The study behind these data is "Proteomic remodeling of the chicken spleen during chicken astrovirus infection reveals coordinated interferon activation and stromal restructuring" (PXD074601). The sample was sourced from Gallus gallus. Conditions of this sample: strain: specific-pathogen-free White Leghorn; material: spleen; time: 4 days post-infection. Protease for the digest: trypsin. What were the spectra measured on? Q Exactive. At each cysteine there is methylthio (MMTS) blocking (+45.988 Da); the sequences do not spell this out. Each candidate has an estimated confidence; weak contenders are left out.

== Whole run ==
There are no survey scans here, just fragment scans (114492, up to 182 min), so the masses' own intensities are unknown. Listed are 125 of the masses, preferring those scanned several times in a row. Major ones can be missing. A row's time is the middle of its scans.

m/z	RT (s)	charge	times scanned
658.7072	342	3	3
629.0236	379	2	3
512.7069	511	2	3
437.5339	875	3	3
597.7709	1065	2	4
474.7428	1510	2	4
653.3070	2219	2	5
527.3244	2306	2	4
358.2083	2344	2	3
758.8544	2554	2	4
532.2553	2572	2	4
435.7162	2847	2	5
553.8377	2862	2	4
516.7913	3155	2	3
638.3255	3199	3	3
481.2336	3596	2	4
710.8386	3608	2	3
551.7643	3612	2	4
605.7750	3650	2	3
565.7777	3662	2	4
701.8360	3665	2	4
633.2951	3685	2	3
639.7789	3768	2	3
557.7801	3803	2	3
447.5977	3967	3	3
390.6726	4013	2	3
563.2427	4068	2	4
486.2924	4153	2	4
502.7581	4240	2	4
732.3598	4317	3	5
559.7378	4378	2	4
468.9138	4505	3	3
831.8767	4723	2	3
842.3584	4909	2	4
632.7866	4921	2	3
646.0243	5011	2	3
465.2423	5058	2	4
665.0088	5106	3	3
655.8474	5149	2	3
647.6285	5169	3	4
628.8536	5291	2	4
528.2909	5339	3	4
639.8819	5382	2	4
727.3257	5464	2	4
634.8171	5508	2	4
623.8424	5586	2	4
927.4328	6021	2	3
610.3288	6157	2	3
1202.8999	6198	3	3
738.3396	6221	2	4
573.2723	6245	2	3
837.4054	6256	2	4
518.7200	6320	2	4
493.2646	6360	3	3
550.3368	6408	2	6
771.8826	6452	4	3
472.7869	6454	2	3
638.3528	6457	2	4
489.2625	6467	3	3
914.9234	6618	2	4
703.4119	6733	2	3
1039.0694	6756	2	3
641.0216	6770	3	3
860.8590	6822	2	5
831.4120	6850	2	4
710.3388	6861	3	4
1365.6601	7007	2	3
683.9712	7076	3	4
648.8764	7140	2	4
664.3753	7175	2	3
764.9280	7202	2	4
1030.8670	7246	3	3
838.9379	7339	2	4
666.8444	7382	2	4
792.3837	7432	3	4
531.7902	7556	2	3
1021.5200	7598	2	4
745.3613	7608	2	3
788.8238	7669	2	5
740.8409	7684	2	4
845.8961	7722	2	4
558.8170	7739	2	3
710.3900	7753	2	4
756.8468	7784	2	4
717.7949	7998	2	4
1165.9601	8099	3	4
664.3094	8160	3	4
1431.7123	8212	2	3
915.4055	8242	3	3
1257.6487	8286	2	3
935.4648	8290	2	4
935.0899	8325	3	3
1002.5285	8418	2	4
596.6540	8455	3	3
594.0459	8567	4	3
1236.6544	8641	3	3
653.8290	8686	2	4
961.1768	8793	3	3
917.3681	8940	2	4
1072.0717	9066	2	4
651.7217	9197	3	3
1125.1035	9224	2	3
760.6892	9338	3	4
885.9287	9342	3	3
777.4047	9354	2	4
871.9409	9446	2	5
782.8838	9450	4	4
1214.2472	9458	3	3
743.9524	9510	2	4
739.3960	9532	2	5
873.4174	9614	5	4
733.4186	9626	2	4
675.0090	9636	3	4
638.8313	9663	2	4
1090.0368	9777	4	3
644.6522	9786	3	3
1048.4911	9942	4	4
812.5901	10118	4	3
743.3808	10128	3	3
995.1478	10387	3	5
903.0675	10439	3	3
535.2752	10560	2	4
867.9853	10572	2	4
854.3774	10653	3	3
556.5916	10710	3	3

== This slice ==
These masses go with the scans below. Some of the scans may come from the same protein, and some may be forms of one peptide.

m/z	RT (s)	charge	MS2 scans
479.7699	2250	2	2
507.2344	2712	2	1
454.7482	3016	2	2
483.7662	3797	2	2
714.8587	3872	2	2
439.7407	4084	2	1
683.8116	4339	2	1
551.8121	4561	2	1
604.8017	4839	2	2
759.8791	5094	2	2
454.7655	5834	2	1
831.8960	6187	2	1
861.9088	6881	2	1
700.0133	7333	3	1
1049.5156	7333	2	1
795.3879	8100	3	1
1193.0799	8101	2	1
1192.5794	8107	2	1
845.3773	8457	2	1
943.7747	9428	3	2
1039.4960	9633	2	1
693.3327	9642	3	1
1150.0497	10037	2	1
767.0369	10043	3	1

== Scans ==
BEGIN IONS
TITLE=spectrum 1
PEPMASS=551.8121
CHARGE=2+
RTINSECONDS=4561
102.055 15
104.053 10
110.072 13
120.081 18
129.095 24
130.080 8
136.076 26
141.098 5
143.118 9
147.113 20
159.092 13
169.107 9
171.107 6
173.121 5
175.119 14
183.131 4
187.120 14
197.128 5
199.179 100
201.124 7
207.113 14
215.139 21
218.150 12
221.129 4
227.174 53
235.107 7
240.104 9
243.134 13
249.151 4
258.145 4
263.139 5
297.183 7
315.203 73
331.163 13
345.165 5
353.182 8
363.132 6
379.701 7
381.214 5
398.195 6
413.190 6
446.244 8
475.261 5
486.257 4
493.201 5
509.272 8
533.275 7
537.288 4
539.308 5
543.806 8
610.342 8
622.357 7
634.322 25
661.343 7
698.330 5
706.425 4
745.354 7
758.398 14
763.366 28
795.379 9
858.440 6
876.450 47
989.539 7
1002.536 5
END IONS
Annotated peaks:
- y1, 147.113
- y2, 218.150
- y3, 315.203
- y4, 446.244
- y5, 533.275
- y6, 634.322
- y7, 763.366
- y8, 876.450
- y9, 989.539
- b2, 227.174
- y2-NH3, 201.124
- y7-H2O, 745.354
- y8-H2O, 858.440
- a2, 199.179
- int LE-CO, 215.139
- int LE, 243.134
- imm(E), 102.055
- imm(M), 104.053
Peptide call: LLLETSMPAK
How sure: secure, 99%

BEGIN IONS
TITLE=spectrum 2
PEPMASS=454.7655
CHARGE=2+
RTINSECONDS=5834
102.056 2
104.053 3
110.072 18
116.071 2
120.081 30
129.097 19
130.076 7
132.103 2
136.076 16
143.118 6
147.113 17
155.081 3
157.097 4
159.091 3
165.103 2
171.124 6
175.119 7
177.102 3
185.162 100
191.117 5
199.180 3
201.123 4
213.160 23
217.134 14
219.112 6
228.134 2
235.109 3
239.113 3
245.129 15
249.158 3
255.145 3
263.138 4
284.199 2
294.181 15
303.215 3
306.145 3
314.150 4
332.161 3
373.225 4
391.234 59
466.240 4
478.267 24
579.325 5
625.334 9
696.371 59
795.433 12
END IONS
Annotated peaks:
- y1, 147.113
- y2, 294.181
- y3, 391.234
- y4, 478.267
- y5, 625.334
- y6, 696.371
- y7, 795.433
- b2, 213.160
- b3, 284.199
- y3-H2O, 373.225
- a2, 185.162
- int AF-CO, 191.117
- int PF-CO, 217.134
- int AF, 219.112
- int FS, 235.109
- int PF, 245.129
- int AFS, 306.145
- int FSP-H2O, 314.150
- int FSP, 332.161
- imm(F), 120.081
Peptide call: LVAFSPFK
How sure: secure, 99%

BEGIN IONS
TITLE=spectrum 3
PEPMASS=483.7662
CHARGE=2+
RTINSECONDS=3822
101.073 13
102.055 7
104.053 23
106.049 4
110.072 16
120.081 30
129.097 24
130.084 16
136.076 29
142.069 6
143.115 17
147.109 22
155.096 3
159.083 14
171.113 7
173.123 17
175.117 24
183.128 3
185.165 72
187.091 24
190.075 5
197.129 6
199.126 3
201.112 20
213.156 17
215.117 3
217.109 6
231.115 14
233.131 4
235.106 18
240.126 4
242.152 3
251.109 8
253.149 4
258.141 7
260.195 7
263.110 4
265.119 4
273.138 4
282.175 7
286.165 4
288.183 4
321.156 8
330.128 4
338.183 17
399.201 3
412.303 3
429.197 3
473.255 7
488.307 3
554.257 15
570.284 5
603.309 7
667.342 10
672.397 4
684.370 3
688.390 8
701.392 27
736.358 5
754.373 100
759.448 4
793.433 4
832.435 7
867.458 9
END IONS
Annotated peaks:
- y1, 175.117
- y2, 338.183
- y4, 554.257
- y5, 667.342
- y6, 754.373
- y7, 867.458
- y2-NH3, 321.156
- y6-H2O, 736.358
- a2, 185.165
- imm(E), 102.055
- imm(Y), 136.076
Peptide call: VISLSEYR
How sure: secure, 99%

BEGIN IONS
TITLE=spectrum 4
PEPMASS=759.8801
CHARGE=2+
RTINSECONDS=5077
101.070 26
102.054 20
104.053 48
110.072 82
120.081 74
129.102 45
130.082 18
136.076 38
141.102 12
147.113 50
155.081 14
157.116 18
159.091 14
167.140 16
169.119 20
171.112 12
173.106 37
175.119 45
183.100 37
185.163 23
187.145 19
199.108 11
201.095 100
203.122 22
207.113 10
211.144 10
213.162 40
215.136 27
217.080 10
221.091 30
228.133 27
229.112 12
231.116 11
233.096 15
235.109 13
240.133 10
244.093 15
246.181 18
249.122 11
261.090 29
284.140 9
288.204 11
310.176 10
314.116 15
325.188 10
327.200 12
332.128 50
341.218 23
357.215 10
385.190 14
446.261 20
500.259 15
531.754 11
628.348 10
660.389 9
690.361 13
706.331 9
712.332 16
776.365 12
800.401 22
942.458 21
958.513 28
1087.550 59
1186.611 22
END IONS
Annotated peaks:
- y1, 147.113
- y2, 246.181
- y4, 446.261
- y9, 958.513
- y10, 1087.550
- y11, 1186.611
- b3, 332.128
- y1-H2O, 129.102
- y3-H2O, 357.215
- b3-H2O, 314.116
- a1, 102.054
- imm(M), 104.053
Peptide call: EAMVEANEVVAEVK selected as M+1
How sure: probable, 90%

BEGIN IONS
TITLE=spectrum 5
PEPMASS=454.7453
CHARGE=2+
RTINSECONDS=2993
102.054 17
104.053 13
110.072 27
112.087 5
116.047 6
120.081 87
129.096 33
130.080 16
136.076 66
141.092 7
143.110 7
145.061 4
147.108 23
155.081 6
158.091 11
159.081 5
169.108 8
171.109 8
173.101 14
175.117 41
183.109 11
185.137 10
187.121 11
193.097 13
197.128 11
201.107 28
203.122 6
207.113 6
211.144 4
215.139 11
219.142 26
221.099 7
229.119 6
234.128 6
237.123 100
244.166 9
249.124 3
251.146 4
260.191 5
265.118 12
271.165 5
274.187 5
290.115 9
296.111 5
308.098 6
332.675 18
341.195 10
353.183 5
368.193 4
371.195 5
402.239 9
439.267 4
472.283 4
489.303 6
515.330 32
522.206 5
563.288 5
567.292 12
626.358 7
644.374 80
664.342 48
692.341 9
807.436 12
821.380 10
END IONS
Annotated peaks:
- y1, 175.117
- y2, 274.187
- y4, 515.330
- y5, 644.374
- y6, 807.436
- b2, 265.118
- y1-NH3, 158.091
- y5-H2O, 626.358
- a2, 237.123
- int ELQ-H2O, 353.183
- int ELQ, 371.195
- imm(E), 102.054
- imm(R-NH3), 112.087
- imm(Y), 136.076
Peptide call: TYELQVR
How sure: secure, 99%

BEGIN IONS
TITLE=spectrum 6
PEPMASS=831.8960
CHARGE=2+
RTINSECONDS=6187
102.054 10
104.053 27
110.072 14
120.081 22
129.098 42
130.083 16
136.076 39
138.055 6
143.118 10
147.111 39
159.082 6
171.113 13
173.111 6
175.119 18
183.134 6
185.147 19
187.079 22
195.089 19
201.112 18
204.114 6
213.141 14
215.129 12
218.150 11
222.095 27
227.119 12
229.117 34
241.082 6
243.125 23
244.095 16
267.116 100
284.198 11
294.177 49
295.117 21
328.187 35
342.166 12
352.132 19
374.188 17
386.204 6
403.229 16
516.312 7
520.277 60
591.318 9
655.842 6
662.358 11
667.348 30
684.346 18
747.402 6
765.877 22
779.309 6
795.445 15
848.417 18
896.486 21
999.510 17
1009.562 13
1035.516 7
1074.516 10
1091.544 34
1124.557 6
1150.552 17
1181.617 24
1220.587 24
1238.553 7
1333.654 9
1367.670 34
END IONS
Annotated peaks:
- y1, 147.111
- y2, 294.177
- y4, 520.277
- y5, 667.348
- y6, 795.445
- y7, 896.486
- y8, 1009.562
- y10, 1181.617
- y10²⁺, 591.318
- y11²⁺, 655.842
- y12, 1367.670
- y12²⁺, 684.346
- y13²⁺, 765.877
- b3, 352.132
- a2, 267.116
- int DL, 229.117
- imm(E), 102.054
- imm(M), 104.053
- imm(F), 120.081
- imm(Y), 136.076
Peptide call: MYGEGDLTKFPEFK selected as M+1
How sure: secure, 99%

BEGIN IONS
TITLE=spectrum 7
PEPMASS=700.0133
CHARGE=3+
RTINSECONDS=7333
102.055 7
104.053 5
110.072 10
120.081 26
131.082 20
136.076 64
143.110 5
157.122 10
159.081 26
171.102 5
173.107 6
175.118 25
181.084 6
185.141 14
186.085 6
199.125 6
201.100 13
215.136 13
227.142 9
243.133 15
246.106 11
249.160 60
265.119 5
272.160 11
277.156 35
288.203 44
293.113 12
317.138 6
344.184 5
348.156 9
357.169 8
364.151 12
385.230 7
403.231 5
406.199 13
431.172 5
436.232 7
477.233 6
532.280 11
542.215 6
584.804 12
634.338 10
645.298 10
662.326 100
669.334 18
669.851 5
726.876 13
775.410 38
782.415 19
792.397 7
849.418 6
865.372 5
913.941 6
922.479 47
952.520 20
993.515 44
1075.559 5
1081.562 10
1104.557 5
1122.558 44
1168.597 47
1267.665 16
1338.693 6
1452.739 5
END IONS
Annotated peaks:
- y1, 175.118
- y2, 288.203
- y3, 403.231
- y4, 532.280
- y5, 669.334
- y6, 782.415
- y8, 952.520
- y9, 1081.562
- y10, 1168.597
- y10²⁺, 584.804
- y11, 1267.665
- y11²⁺, 634.338
- y12, 1338.693
- y12²⁺, 669.851
- y13, 1452.739
- y13²⁺, 726.876
- y14²⁺, 792.397
- y15²⁺, 849.418
- y16²⁺, 913.941
- b3, 272.160
- a2, 131.082
- int NMNA, 431.172
- imm(E), 102.055
- imm(M), 104.053
- imm(H), 110.072
Peptide call: SALENMNAVSEGILHEDLR
How sure: secure, 99%

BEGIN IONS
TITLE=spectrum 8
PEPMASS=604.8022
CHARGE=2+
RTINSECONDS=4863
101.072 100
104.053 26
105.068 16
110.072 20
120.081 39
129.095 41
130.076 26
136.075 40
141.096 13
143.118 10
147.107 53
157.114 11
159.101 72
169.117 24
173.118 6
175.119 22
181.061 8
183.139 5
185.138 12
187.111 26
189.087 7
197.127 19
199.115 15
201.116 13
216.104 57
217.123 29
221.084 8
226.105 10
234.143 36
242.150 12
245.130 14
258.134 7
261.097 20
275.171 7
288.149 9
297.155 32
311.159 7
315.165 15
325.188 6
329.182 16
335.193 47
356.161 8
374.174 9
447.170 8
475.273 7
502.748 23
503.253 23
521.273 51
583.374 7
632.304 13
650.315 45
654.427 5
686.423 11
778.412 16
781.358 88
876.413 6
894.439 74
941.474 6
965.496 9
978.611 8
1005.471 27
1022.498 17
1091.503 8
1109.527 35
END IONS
Annotated peaks:
- y2, 234.143
- y3, 335.193
- y4, 521.273
- y5, 650.315
- y6, 781.358
- y7, 894.439
- y8, 1022.498
- y9, 1109.527
- b2, 187.111
- b3, 315.165
- y5-H2O, 632.304
- y8-NH3, 1005.471
- y8-H2O²⁺, 502.748
- b3-H2O, 297.155
- int TS, 189.087
- int QL, 242.150
- int LM, 245.130
- int SQL, 329.182
- int LME-H2O, 356.161
- int LME, 374.174
- int MEW, 447.170
- imm(Q), 101.072
- imm(M), 104.053
- y8-H2O²⁺ 13C, 503.253
Peptide call: VSQLMEWTSK
How sure: secure, 99%

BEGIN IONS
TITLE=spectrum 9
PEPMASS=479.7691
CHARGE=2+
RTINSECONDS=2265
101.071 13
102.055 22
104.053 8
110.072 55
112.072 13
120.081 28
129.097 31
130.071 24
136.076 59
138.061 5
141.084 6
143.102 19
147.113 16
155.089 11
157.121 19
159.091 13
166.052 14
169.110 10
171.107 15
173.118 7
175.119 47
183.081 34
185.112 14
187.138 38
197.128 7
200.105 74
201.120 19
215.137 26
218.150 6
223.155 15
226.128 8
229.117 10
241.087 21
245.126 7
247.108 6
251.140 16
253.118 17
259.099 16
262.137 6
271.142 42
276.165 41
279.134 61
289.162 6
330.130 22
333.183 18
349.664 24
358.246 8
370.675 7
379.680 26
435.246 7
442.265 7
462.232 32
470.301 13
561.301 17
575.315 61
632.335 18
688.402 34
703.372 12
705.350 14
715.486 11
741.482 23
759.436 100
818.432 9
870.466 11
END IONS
Annotated peaks:
- y1, 175.119
- y3, 333.183
- y4, 462.232
- y5, 575.315
- y6, 688.402
- y7, 759.436
- b2, 200.105
- b3, 271.142
- y2-NH3, 245.126
- y8-NH3, 870.466
- y8-H2O²⁺, 435.246
- imm(Q), 101.071
- imm(E), 102.055
Peptide call: AQAILEASR
How sure: secure, 99%

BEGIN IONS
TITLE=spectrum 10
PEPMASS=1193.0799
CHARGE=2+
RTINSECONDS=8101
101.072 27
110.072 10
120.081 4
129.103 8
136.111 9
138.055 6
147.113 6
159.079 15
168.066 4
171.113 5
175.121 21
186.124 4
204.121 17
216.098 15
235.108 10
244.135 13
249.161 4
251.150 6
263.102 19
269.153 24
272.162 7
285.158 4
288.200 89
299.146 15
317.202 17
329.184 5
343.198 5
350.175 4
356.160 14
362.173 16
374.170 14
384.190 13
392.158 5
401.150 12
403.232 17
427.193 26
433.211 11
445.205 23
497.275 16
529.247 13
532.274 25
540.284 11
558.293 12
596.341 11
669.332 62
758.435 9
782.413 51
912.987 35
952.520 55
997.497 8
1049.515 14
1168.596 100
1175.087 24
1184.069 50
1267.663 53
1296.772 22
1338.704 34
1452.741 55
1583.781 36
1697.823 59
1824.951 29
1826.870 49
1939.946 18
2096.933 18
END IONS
Annotated peaks:
- y1, 175.121
- y2, 288.200
- y3, 403.232
- y4, 532.274
- y5, 669.332
- y6, 782.413
- y8, 952.520
- y10, 1168.596
- y11, 1267.663
- y12, 1338.704
- y13, 1452.741
- y14, 1583.781
- y15, 1697.823
- y16, 1826.870
- y17, 1939.946
- y19²⁺, 1049.515
- b2, 159.079
- b4, 374.170
- b5, 445.205
- b6, 558.293
- b20, 2096.933
- y18-NH3²⁺, 997.497
- b4-H2O, 356.160
- b5-H2O, 427.193
- b6-H2O, 540.284
- precursor-NH3²⁺, 1184.069
- int AV, 171.113
- int QS, 216.098
- int LH, 251.150
- int SAL, 272.162
- int NAV, 285.158
- imm(Q), 101.072
- imm(H), 110.072
Peptide call: SAQSALENMNAVSEGILHEDLR selected as M+1
How sure: secure, 99%

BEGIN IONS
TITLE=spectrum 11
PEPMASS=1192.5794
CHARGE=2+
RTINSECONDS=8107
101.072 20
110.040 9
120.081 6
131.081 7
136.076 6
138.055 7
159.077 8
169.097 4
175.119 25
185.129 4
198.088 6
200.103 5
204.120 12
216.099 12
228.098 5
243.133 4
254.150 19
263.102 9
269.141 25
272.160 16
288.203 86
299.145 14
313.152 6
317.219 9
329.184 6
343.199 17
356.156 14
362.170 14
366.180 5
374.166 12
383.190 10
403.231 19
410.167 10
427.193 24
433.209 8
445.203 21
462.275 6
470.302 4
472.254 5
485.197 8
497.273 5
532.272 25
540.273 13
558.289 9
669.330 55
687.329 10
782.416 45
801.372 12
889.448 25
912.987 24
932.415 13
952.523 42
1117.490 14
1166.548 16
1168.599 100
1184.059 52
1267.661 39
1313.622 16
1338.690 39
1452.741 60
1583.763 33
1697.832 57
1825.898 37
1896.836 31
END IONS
Compared with scan 7, this peptide measures about 286.13 Da heavier. Shared peaks include scan 7's y4, y5, y6, y8, y10, y11, y12 and y13. Moved by the same mass: that scan's b3 to 558.289 (b6 here).
Annotated peaks:
- y1, 175.119
- y2, 288.203
- y3, 403.231
- y4, 532.272
- y5, 669.330
- y6, 782.416
- y8, 952.523
- y10, 1168.599
- y11, 1267.661
- y12, 1338.690
- y13, 1452.741
- y15, 1697.832
- b2, 159.077
- b4, 374.166
- b5, 445.203
- b6, 558.289
- b7, 687.329
- b8, 801.372
- b9, 932.415
- b11, 1117.490
- b4-H2O, 356.156
- b5-H2O, 427.193
- b6-H2O, 540.273
- a2, 131.081
- precursor-NH3²⁺, 1184.059
- int AL, 185.129
- int QS-H2O, 198.088
- int AQ, 200.103
- int QS, 216.099
- int LE, 243.133
- int SAL-H2O, 254.150
- int SAL, 272.160
- imm(Q), 101.072
Peptide call: SAQSALENMNAVSEGILHEDLR
How sure: secure, 99%

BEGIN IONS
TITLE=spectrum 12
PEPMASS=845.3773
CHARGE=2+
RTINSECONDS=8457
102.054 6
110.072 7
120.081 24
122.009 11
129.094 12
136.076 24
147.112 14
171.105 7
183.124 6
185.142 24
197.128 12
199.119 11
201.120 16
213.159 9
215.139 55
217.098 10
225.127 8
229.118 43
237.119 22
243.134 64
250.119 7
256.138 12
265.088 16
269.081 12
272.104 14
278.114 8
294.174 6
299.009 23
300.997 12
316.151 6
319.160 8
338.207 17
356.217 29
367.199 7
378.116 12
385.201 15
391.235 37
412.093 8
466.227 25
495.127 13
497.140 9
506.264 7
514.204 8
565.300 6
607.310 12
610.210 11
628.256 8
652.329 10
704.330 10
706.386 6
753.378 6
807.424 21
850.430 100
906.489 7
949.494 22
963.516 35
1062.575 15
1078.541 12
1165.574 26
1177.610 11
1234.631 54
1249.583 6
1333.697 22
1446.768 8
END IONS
Annotated peaks:
- y1, 147.112
- y3, 319.160
- y4, 466.227
- y5, 565.300
- y6, 652.329
- y7, 753.378
- y8, 850.430
- y9, 949.494
- y10, 1078.541
- y11, 1165.574
- b2, 229.118
- b3, 378.116
- a2, 201.120
- int SEV, 316.151
- imm(E), 102.054
- imm(F), 120.081
Peptide call: IDCFSEVPTSVFGDK
How sure: secure, 99%
Probable co-eluting peptide: EILVGDVGVTVTDPFK (2+), giving b2 243.134, b3 356.217, y3 391.235, y4 506.264, y5 607.310, y7 807.424, y8 906.489, y9 963.516, y11 1177.610, y12 1234.631, y13 1333.697

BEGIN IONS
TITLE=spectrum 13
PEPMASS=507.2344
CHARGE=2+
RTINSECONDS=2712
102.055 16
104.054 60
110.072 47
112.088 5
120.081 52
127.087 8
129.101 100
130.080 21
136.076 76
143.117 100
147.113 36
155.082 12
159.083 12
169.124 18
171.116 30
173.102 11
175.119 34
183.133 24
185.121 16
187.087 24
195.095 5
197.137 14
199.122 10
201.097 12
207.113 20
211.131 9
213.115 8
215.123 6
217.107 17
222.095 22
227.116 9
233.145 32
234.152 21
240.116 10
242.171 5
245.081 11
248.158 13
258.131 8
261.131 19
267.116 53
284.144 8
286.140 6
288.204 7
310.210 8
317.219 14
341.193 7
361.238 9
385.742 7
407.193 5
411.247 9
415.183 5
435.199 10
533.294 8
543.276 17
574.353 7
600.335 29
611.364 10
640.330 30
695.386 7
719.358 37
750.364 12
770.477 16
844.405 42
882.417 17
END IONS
Annotated peaks:
- y1, 147.113
- y2, 248.158
- y3, 361.238
- y5, 533.294
- y7, 719.358
- y8, 882.417
- y1-H2O, 129.101
- a2, 267.116
- imm(E), 102.055
- imm(M), 104.054
- imm(Y), 136.076
Peptide call: MYGEGDLTK
How sure: secure, 99%
Probable co-eluting peptide: GIDEGPEGLK (2+), giving b3 286.140, y3 317.219, b4 415.183, y6 600.335, y8 844.405

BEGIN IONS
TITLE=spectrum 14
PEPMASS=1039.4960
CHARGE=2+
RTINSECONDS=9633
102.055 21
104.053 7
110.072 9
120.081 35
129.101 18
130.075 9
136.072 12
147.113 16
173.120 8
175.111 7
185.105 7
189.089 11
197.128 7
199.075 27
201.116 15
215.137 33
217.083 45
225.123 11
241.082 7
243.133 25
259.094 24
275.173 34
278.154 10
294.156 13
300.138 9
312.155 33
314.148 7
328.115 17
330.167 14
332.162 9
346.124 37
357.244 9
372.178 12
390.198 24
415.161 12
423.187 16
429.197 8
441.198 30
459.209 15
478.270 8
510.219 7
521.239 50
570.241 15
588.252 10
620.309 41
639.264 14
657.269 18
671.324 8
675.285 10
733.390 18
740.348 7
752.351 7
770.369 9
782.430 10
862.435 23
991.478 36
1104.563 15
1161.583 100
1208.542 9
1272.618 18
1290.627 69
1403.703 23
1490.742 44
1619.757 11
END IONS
Annotated peaks:
- y1, 147.113
- y3, 275.173
- y4, 390.198
- y5, 521.239
- y6, 620.309
- y7, 733.390
- y8, 862.435
- y9, 991.478
- y10, 1104.563
- y11, 1161.583
- y12, 1290.627
- y13, 1403.703
- y14, 1490.742
- b2, 243.133
- b3, 330.167
- b4, 459.209
- b5, 588.252
- b6, 675.285
- y1-H2O, 129.101
- y12-H2O, 1272.618
- b2-H2O, 225.123
- b3-H2O, 312.155
- b4-H2O, 441.198
- b5-H2O, 570.241
- b6-H2O, 657.269
- a1, 102.055
- a2, 215.137
- int SE-CO, 189.089
- int SE, 217.083
- int EE-H2O, 241.082
- int EE, 259.094
- int SEE-H2O, 328.115
- int SEE, 346.124
- int LEE, 372.178
- int EGLE, 429.197
- imm(M), 104.053
Peptide call: ELSEESLEGLEEIVMDGAK
How sure: secure, 99%

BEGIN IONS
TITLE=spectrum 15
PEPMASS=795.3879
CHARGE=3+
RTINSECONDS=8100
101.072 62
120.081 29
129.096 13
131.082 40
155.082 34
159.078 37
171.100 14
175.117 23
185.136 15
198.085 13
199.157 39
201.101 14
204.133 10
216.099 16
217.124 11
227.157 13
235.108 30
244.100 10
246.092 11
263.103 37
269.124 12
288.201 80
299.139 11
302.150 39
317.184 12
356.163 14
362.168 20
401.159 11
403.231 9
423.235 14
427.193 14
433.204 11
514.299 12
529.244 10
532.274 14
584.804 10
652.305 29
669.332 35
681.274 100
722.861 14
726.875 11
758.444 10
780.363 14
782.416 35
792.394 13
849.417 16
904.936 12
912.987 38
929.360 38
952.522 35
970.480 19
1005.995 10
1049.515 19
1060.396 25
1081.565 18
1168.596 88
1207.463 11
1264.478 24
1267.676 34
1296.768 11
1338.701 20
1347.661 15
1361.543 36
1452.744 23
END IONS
The same neutral mass as scan 11, at another charge and at about the same time. Recurring here: scan 11's y3, y4, y5, y6, y8, y10, y12 and y13.
Annotated peaks:
- y1, 175.117
- y2, 288.201
- y3, 403.231
- y4, 532.274
- y5, 669.332
- y6, 782.416
- y8, 952.522
- y9, 1081.565
- y10, 1168.596
- y10²⁺, 584.804
- y12, 1338.701
- y13, 1452.744
- y13²⁺, 726.875
- y14²⁺, 792.394
- y15²⁺, 849.417
- y17²⁺, 970.480
- y18²⁺, 1005.995
- y19²⁺, 1049.515
- b2, 159.078
- y5-NH3, 652.305
- y16-H2O²⁺, 904.936
- b3-H2O, 269.124
- b5-H2O, 427.193
- a2, 131.082
- int QS, 216.099
- int NM, 246.092
- imm(Q), 101.072
Peptide call: SAQSALENMNAVSEGILHEDLR
How sure: secure, 99%
Probable co-eluting peptide: IIPGFMCQGGDFTR (2+), giving y3 423.235, y7 780.363, y8 929.360, y9 1060.396, y10 1207.463, y12 1361.543

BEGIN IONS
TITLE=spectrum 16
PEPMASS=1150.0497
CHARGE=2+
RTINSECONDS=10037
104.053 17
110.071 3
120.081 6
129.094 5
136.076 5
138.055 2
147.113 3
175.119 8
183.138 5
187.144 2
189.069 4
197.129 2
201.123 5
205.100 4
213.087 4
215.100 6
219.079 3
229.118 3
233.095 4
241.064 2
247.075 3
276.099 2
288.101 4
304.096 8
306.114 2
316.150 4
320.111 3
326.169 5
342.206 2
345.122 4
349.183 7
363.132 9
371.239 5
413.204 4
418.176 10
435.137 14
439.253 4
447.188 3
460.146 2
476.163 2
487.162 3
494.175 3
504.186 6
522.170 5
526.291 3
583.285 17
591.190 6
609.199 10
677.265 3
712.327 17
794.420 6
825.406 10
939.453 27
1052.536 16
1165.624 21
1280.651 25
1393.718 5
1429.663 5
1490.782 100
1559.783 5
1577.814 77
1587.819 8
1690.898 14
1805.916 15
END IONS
Annotated peaks:
- y1, 175.119
- y3, 349.183
- y5, 583.285
- y6, 712.327
- y7, 825.406
- y8, 939.453
- y9, 1052.536
- y10, 1165.624
- y11, 1280.651
- y12, 1393.718
- y13, 1490.782
- y14, 1577.814
- y15, 1690.898
- y16, 1805.916
- b3, 306.114
- b4, 363.132
- b5, 494.175
- b6, 609.199
- b3-H2O, 288.101
- b4-H2O, 345.122
- b5-H2O, 476.163
- b6-H2O, 591.190
- int MG, 189.069
- int IS, 201.123
- int SM, 219.079
- int DI, 229.118
- int MD, 247.075
- int SMG, 276.099
- int GMD, 304.096
- int DIS, 316.150
- int MGM, 320.111
- int PID, 326.169
- int DISP, 413.204
- int MGMD, 435.137
- int PIDL, 439.253
- int MDIS, 447.188
- imm(M), 104.053
- imm(F), 120.081
Peptide call: SSMGMDISPIDLINIESFSSR
How sure: secure, 99%

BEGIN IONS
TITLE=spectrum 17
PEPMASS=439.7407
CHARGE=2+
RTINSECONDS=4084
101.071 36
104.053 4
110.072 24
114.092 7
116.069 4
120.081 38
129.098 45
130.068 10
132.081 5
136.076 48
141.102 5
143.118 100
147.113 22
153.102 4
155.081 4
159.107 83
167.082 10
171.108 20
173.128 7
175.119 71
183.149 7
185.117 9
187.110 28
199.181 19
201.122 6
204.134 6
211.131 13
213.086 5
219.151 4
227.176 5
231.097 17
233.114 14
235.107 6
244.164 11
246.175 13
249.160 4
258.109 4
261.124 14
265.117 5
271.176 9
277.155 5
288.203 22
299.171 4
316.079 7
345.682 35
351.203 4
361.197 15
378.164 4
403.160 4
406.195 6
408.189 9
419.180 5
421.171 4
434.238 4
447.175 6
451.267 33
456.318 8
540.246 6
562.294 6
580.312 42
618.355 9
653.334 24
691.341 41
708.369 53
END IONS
Annotated peaks:
- y1, 175.119
- y2, 288.203
- y3, 451.267
- y4, 580.312
- y5, 708.369
- b3, 299.171
- y3-NH3, 434.238
- y4-H2O, 562.294
- y5-NH3, 691.341
- y5-H2O²⁺, 345.682
- b2-H2O, 153.102
- a2, 143.118
- a3, 271.176
- int YL-CO, 249.160
- int QE, 258.109
- int YL, 277.155
- int QEY-H2O, 403.160
- int EYL, 406.195
- int QEY, 421.171
- imm(Q), 101.071
- imm(Y), 136.076
Peptide call: GLQEYLR
How sure: secure, 99%

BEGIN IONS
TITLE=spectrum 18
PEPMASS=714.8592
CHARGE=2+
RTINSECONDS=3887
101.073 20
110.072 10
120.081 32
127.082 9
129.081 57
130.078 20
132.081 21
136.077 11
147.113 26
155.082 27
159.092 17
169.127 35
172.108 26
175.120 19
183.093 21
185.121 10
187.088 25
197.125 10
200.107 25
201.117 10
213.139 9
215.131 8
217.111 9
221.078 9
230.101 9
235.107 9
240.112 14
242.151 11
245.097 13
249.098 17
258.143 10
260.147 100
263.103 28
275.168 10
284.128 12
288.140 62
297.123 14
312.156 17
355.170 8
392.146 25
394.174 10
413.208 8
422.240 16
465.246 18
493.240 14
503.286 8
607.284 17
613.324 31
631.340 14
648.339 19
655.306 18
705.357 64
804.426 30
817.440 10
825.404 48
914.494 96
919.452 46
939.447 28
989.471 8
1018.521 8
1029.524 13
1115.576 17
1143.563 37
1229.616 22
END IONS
Annotated peaks:
- y1, 147.113
- y3, 422.240
- y5, 648.339
- y6, 705.357
- y7, 804.426
- y8, 919.452
- y9, 1018.521
- y10, 1115.576
- y12, 1229.616
- y2-NH3, 258.143
- b4-NH3, 297.123
- b5-NH3, 394.174
- b6-NH3, 493.240
- b7-H2O, 607.284
- b11-H2O, 989.471
- a1, 101.073
- a2, 172.108
- int PVD, 312.156
- imm(F), 120.081
Peptide call: QAGGPVDVGPEFQK
How sure: secure, 99%

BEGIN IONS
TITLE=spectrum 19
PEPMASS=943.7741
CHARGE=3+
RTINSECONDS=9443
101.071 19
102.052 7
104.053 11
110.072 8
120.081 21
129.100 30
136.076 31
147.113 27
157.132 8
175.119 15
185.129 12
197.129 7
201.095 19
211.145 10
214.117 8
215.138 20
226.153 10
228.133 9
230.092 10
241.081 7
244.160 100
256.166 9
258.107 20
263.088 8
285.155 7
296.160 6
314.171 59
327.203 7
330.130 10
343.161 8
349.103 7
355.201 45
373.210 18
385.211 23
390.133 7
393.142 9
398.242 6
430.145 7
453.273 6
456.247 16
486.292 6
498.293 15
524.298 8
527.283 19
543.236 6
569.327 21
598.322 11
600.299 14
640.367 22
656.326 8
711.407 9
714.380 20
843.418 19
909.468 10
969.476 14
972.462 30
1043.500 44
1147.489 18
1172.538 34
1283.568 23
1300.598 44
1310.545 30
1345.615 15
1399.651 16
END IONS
Annotated peaks:
- y1, 147.113
- y3, 373.210
- y4, 486.292
- y6, 714.380
- y7, 843.418
- y8, 972.462
- y9, 1043.500
- y10, 1172.538
- y11, 1300.598
- y12, 1399.651
- b3, 314.171
- b5, 498.293
- b6, 569.327
- b7, 640.367
- b8, 711.407
- b10, 969.476
- y2-H2O, 226.153
- y3-H2O, 355.201
- y11-NH3, 1283.568
- b3-H2O, 296.160
- a2, 215.138
- int AL-CO, 157.132
- int AL, 185.129
- int AAA, 214.117
- int VQ, 228.133
- int ALA, 256.166
- int QE, 258.107
- int AAAA, 285.155
- int ALAA, 327.203
- int AEE, 330.130
- int AAAE, 343.161
- int EALA, 385.211
- int EEM, 390.133
- imm(Q), 101.071
- imm(M), 104.053
Peptide call: LEALAAAAEEMENSVQEAEENNIEPK
How sure: secure, 98%

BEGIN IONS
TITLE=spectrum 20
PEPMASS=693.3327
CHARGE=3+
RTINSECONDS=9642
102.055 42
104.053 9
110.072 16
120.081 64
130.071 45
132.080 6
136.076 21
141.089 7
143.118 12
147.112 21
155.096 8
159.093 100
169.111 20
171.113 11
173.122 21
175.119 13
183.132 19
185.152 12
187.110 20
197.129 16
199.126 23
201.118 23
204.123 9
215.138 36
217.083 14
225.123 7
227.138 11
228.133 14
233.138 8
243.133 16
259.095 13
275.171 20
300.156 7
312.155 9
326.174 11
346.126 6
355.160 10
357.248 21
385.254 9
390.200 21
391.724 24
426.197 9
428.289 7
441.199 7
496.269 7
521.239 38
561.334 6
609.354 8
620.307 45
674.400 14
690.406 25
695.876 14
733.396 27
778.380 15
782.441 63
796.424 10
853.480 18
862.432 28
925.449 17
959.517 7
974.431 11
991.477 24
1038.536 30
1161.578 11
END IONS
The same neutral mass as scan 14, in a different charge state and at about the same time. Shared peaks include that scan's y3, y4, y5, y6, y7, y8, y9 and y11.
Annotated peaks:
- y1, 147.112
- y3, 275.171
- y4, 390.200
- y5, 521.239
- y6, 620.307
- y7, 733.396
- y8, 862.432
- y9, 991.477
- y11, 1161.578
- b2, 243.133
- b9, 974.431
- b2-H2O, 225.123
- b3-H2O, 312.155
- b4-H2O, 441.199
- a1, 102.055
- a2, 215.138
- int LEG, 300.156
- int SEE, 346.126
- imm(M), 104.053
Peptide call: ELSEESLEGLEEIVMDGAK
How sure: secure, 99%

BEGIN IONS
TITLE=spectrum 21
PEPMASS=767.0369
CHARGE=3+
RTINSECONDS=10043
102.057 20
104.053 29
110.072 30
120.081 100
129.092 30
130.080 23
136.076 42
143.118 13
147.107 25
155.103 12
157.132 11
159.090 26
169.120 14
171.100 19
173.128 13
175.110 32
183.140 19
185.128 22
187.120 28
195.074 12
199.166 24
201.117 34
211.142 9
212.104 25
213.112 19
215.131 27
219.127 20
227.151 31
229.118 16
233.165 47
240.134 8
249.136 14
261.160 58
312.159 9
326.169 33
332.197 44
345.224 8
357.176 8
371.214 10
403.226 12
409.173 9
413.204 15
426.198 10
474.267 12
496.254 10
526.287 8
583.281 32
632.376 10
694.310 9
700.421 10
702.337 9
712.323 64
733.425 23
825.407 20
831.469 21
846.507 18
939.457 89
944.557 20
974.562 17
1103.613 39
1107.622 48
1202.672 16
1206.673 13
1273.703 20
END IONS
The same neutral mass as scan 16, in a different charge state and at about the same time. Recurring here: scan 16's y5, y6, y7 and y8.
Annotated peaks:
- y4, 496.254
- y5, 583.281
- y6, 712.323
- y7, 825.407
- y7²⁺, 413.204
- y8, 939.457
- y6-H2O, 694.310
- int PID, 326.169
- int NIE, 357.176
- int SFSS, 409.173
- imm(M), 104.053
- imm(F), 120.081
Peptide call: SSMGMDISPIDLINIESFSSR
How sure: probable, 90%
Probable co-eluting peptide: LFAVEQITGMLLAK (2+), giving b2 261.160, b3 332.197, y6 632.376, y7 733.425, y8 846.507, y9 974.562, y10 1103.613, y11 1202.672

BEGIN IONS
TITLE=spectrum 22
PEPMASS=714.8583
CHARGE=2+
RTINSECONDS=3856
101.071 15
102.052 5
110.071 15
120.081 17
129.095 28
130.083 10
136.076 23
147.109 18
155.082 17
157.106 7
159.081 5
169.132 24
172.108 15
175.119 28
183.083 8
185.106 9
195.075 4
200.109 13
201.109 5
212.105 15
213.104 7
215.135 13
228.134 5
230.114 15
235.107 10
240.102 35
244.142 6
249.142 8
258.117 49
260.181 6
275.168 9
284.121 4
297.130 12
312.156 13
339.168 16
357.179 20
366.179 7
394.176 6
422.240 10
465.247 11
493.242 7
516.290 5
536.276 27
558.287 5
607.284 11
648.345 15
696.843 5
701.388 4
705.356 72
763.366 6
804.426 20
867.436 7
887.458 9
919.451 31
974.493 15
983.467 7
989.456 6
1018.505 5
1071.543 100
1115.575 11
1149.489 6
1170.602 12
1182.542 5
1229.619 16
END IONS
The same precursor as scan 18. The peaks in common include scan 18's y3, y6, y7, y8, y10 and y12.
Annotated peaks:
- y2, 275.168
- y3, 422.240
- y6, 705.356
- y7, 804.426
- y8, 919.451
- y10, 1115.575
- y10²⁺, 558.287
- y12, 1229.619
- b3-NH3, 240.102
- b5-NH3, 394.176
- b6-NH3, 493.242
- b7-H2O, 607.284
- b9-H2O, 763.366
- a1, 101.071
- a2, 172.108
- int GGP, 212.105
- int PVD, 312.156
- imm(F), 120.081
Peptide call: QAGGPVDVGPEFQK
How sure: secure, 99%

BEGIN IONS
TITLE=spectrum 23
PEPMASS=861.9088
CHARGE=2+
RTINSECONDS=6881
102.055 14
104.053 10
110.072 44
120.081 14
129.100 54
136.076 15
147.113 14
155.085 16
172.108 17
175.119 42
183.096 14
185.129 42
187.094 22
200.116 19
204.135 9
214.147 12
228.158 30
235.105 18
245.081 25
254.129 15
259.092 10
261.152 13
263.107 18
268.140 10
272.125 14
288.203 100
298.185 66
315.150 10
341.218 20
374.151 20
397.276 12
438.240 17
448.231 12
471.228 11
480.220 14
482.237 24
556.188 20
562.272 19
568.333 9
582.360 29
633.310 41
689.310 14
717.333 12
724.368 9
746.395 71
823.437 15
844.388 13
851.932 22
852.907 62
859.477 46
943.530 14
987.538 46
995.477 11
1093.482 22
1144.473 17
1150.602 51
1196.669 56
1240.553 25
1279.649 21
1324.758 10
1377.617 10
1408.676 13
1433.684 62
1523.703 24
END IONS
Annotated peaks:
- y1, 175.119
- y3, 448.231
- y4, 562.272
- y5, 633.310
- y6, 746.395
- y7, 859.477
- y8, 987.538
- y9, 1150.602
- y10, 1279.649
- y11, 1408.676
- y12, 1523.703
- b5-NH3, 556.188
- a2, 172.108
- precursor-H2O²⁺, 852.907
- imm(E), 102.055
- imm(Y), 136.076
Peptide call: QADEEYQILANSWR
How sure: secure, 99%

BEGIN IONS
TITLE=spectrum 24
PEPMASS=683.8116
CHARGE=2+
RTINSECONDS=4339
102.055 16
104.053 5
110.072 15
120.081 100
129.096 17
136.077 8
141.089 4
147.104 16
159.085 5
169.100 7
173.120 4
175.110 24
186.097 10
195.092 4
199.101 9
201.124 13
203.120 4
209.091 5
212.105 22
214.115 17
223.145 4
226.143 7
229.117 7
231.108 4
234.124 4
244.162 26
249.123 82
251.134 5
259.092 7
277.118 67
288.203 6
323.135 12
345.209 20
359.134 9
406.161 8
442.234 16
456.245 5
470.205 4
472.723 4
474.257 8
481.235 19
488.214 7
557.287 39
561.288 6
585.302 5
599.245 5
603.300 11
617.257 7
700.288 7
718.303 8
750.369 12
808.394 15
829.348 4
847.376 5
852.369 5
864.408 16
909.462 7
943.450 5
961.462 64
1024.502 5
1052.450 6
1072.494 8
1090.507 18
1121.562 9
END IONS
Annotated peaks:
- y4, 474.257
- y5, 603.300
- y6, 750.369
- y7, 864.408
- y8, 961.462
- y8²⁺, 481.235
- y9, 1090.507
- b2, 277.118
- b3, 406.161
- b5, 617.257
- y4-H2O, 456.245
- y7-NH3, 847.376
- y8-H2O, 943.450
- y8-NH3²⁺, 472.723
- y9-H2O, 1072.494
- b5-H2O, 599.245
- a2, 249.123
- int PN, 212.105
- int EE, 259.092
- int EPNF, 488.214
- int PNFEET, 718.303
- imm(E), 102.055
- imm(F), 120.081
Peptide call: FEEPNFEETPK
How sure: secure, 99%

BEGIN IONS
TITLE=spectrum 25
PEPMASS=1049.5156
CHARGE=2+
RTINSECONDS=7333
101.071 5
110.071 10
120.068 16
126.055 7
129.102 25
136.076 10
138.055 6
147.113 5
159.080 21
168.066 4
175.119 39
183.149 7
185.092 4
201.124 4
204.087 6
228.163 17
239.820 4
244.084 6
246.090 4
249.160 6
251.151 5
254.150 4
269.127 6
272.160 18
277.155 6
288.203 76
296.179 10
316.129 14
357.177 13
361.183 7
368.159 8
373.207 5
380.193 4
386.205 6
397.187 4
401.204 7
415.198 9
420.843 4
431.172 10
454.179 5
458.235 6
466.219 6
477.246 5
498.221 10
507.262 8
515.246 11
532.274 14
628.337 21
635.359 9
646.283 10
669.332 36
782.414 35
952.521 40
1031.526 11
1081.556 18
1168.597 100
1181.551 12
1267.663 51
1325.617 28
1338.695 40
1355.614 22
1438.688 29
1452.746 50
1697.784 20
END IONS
The same neutral mass as scan 7, at another charge and at about the same time. Shared peaks include scan 7's y5, y6, y8, y9, y10, y11, y12 and y13.
Annotated peaks:
- y1, 175.119
- y2, 288.203
- y4, 532.274
- y5, 669.332
- y6, 782.414
- y8, 952.521
- y9, 1081.556
- y10, 1168.597
- y11, 1267.663
- y12, 1338.695
- y13, 1452.746
- b3, 272.160
- b4, 401.204
- b5, 515.246
- b6, 646.283
- y3-NH3, 386.205
- b3-H2O, 254.150
- b5-NH3, 498.221
- a4, 373.207
- int NM, 246.090
- int LH, 251.151
- int LEN, 357.177
- int LHE, 380.193
- int NMNA, 431.172
- imm(H), 110.071
Peptide call: SALENMNAVSEGILHEDLR
How sure: secure, 99%

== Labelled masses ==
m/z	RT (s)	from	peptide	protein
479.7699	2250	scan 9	AQAILEASR	NOP56
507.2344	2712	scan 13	MYGEGDLTK	ATP5J
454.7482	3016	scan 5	TYELQVR	MAGT1
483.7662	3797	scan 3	VISLSEYR	NOP56
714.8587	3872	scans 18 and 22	QAGGPVDVGPEFQK	ATP5J
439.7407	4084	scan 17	GLQEYLR	NOP56
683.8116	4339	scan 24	FEEPNFEETPK	ATP5J
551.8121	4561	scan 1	LLLETSMPAK	NOP56
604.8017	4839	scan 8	VSQLMEWTSK	MAGT1
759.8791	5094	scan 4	EAMVEANEVVAEVK selected as M+1	NOP56
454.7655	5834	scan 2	LVAFSPFK	NOP56
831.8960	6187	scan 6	MYGEGDLTKFPEFK selected as M+1	ATP5J
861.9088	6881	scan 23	QADEEYQILANSWR	MAGT1
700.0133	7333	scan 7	SALENMNAVSEGILHEDLR	NOP56
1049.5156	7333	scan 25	SALENMNAVSEGILHEDLR	NOP56
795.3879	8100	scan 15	SAQSALENMNAVSEGILHEDLR	NOP56
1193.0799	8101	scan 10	SAQSALENMNAVSEGILHEDLR selected as M+1	NOP56
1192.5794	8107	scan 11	SAQSALENMNAVSEGILHEDLR	NOP56
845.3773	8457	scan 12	IDCFSEVPTSVFGDK	NOP56
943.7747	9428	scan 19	LEALAAAAEEMENSVQEAEENNIEPK	NOP56
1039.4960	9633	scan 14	ELSEESLEGLEEIVMDGAK	NOP56
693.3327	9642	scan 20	ELSEESLEGLEEIVMDGAK	NOP56
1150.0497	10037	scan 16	SSMGMDISPIDLINIESFSSR	NOP56
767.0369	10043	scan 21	SSMGMDISPIDLINIESFSSR	NOP56

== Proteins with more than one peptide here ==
- Scans 1, 2, 3, 4, 7, 9, 10, 11, 12, 14, 15, 16, 17, 19, 20, 21 and 25: 12 peptides of Nucleolar protein 56 (NOP56, A0A8V0XR62). These scans cover residues 48-87, 222-278, 280-286, 382-396, 423-436 and 454-479 of its 534 residues.
- Scans 5, 8 and 23: 3 peptides of Dolichyl-diphosphooligosaccharide--protein glycosyltransferase subunit MAGT1 (MAGT1, A0A8V0YNA2). These scans cover residues 34-43, 85-98 and 146-152 of its 331 residues.
- Scans 6, 13, 18, 22 and 24: 4 peptides of ATP synthase peripheral stalk subunit F6, mitochondrial (ATP5J, A0A8V0Y6S7). These scans cover residues 77-90 and 102-126 of its 126 residues.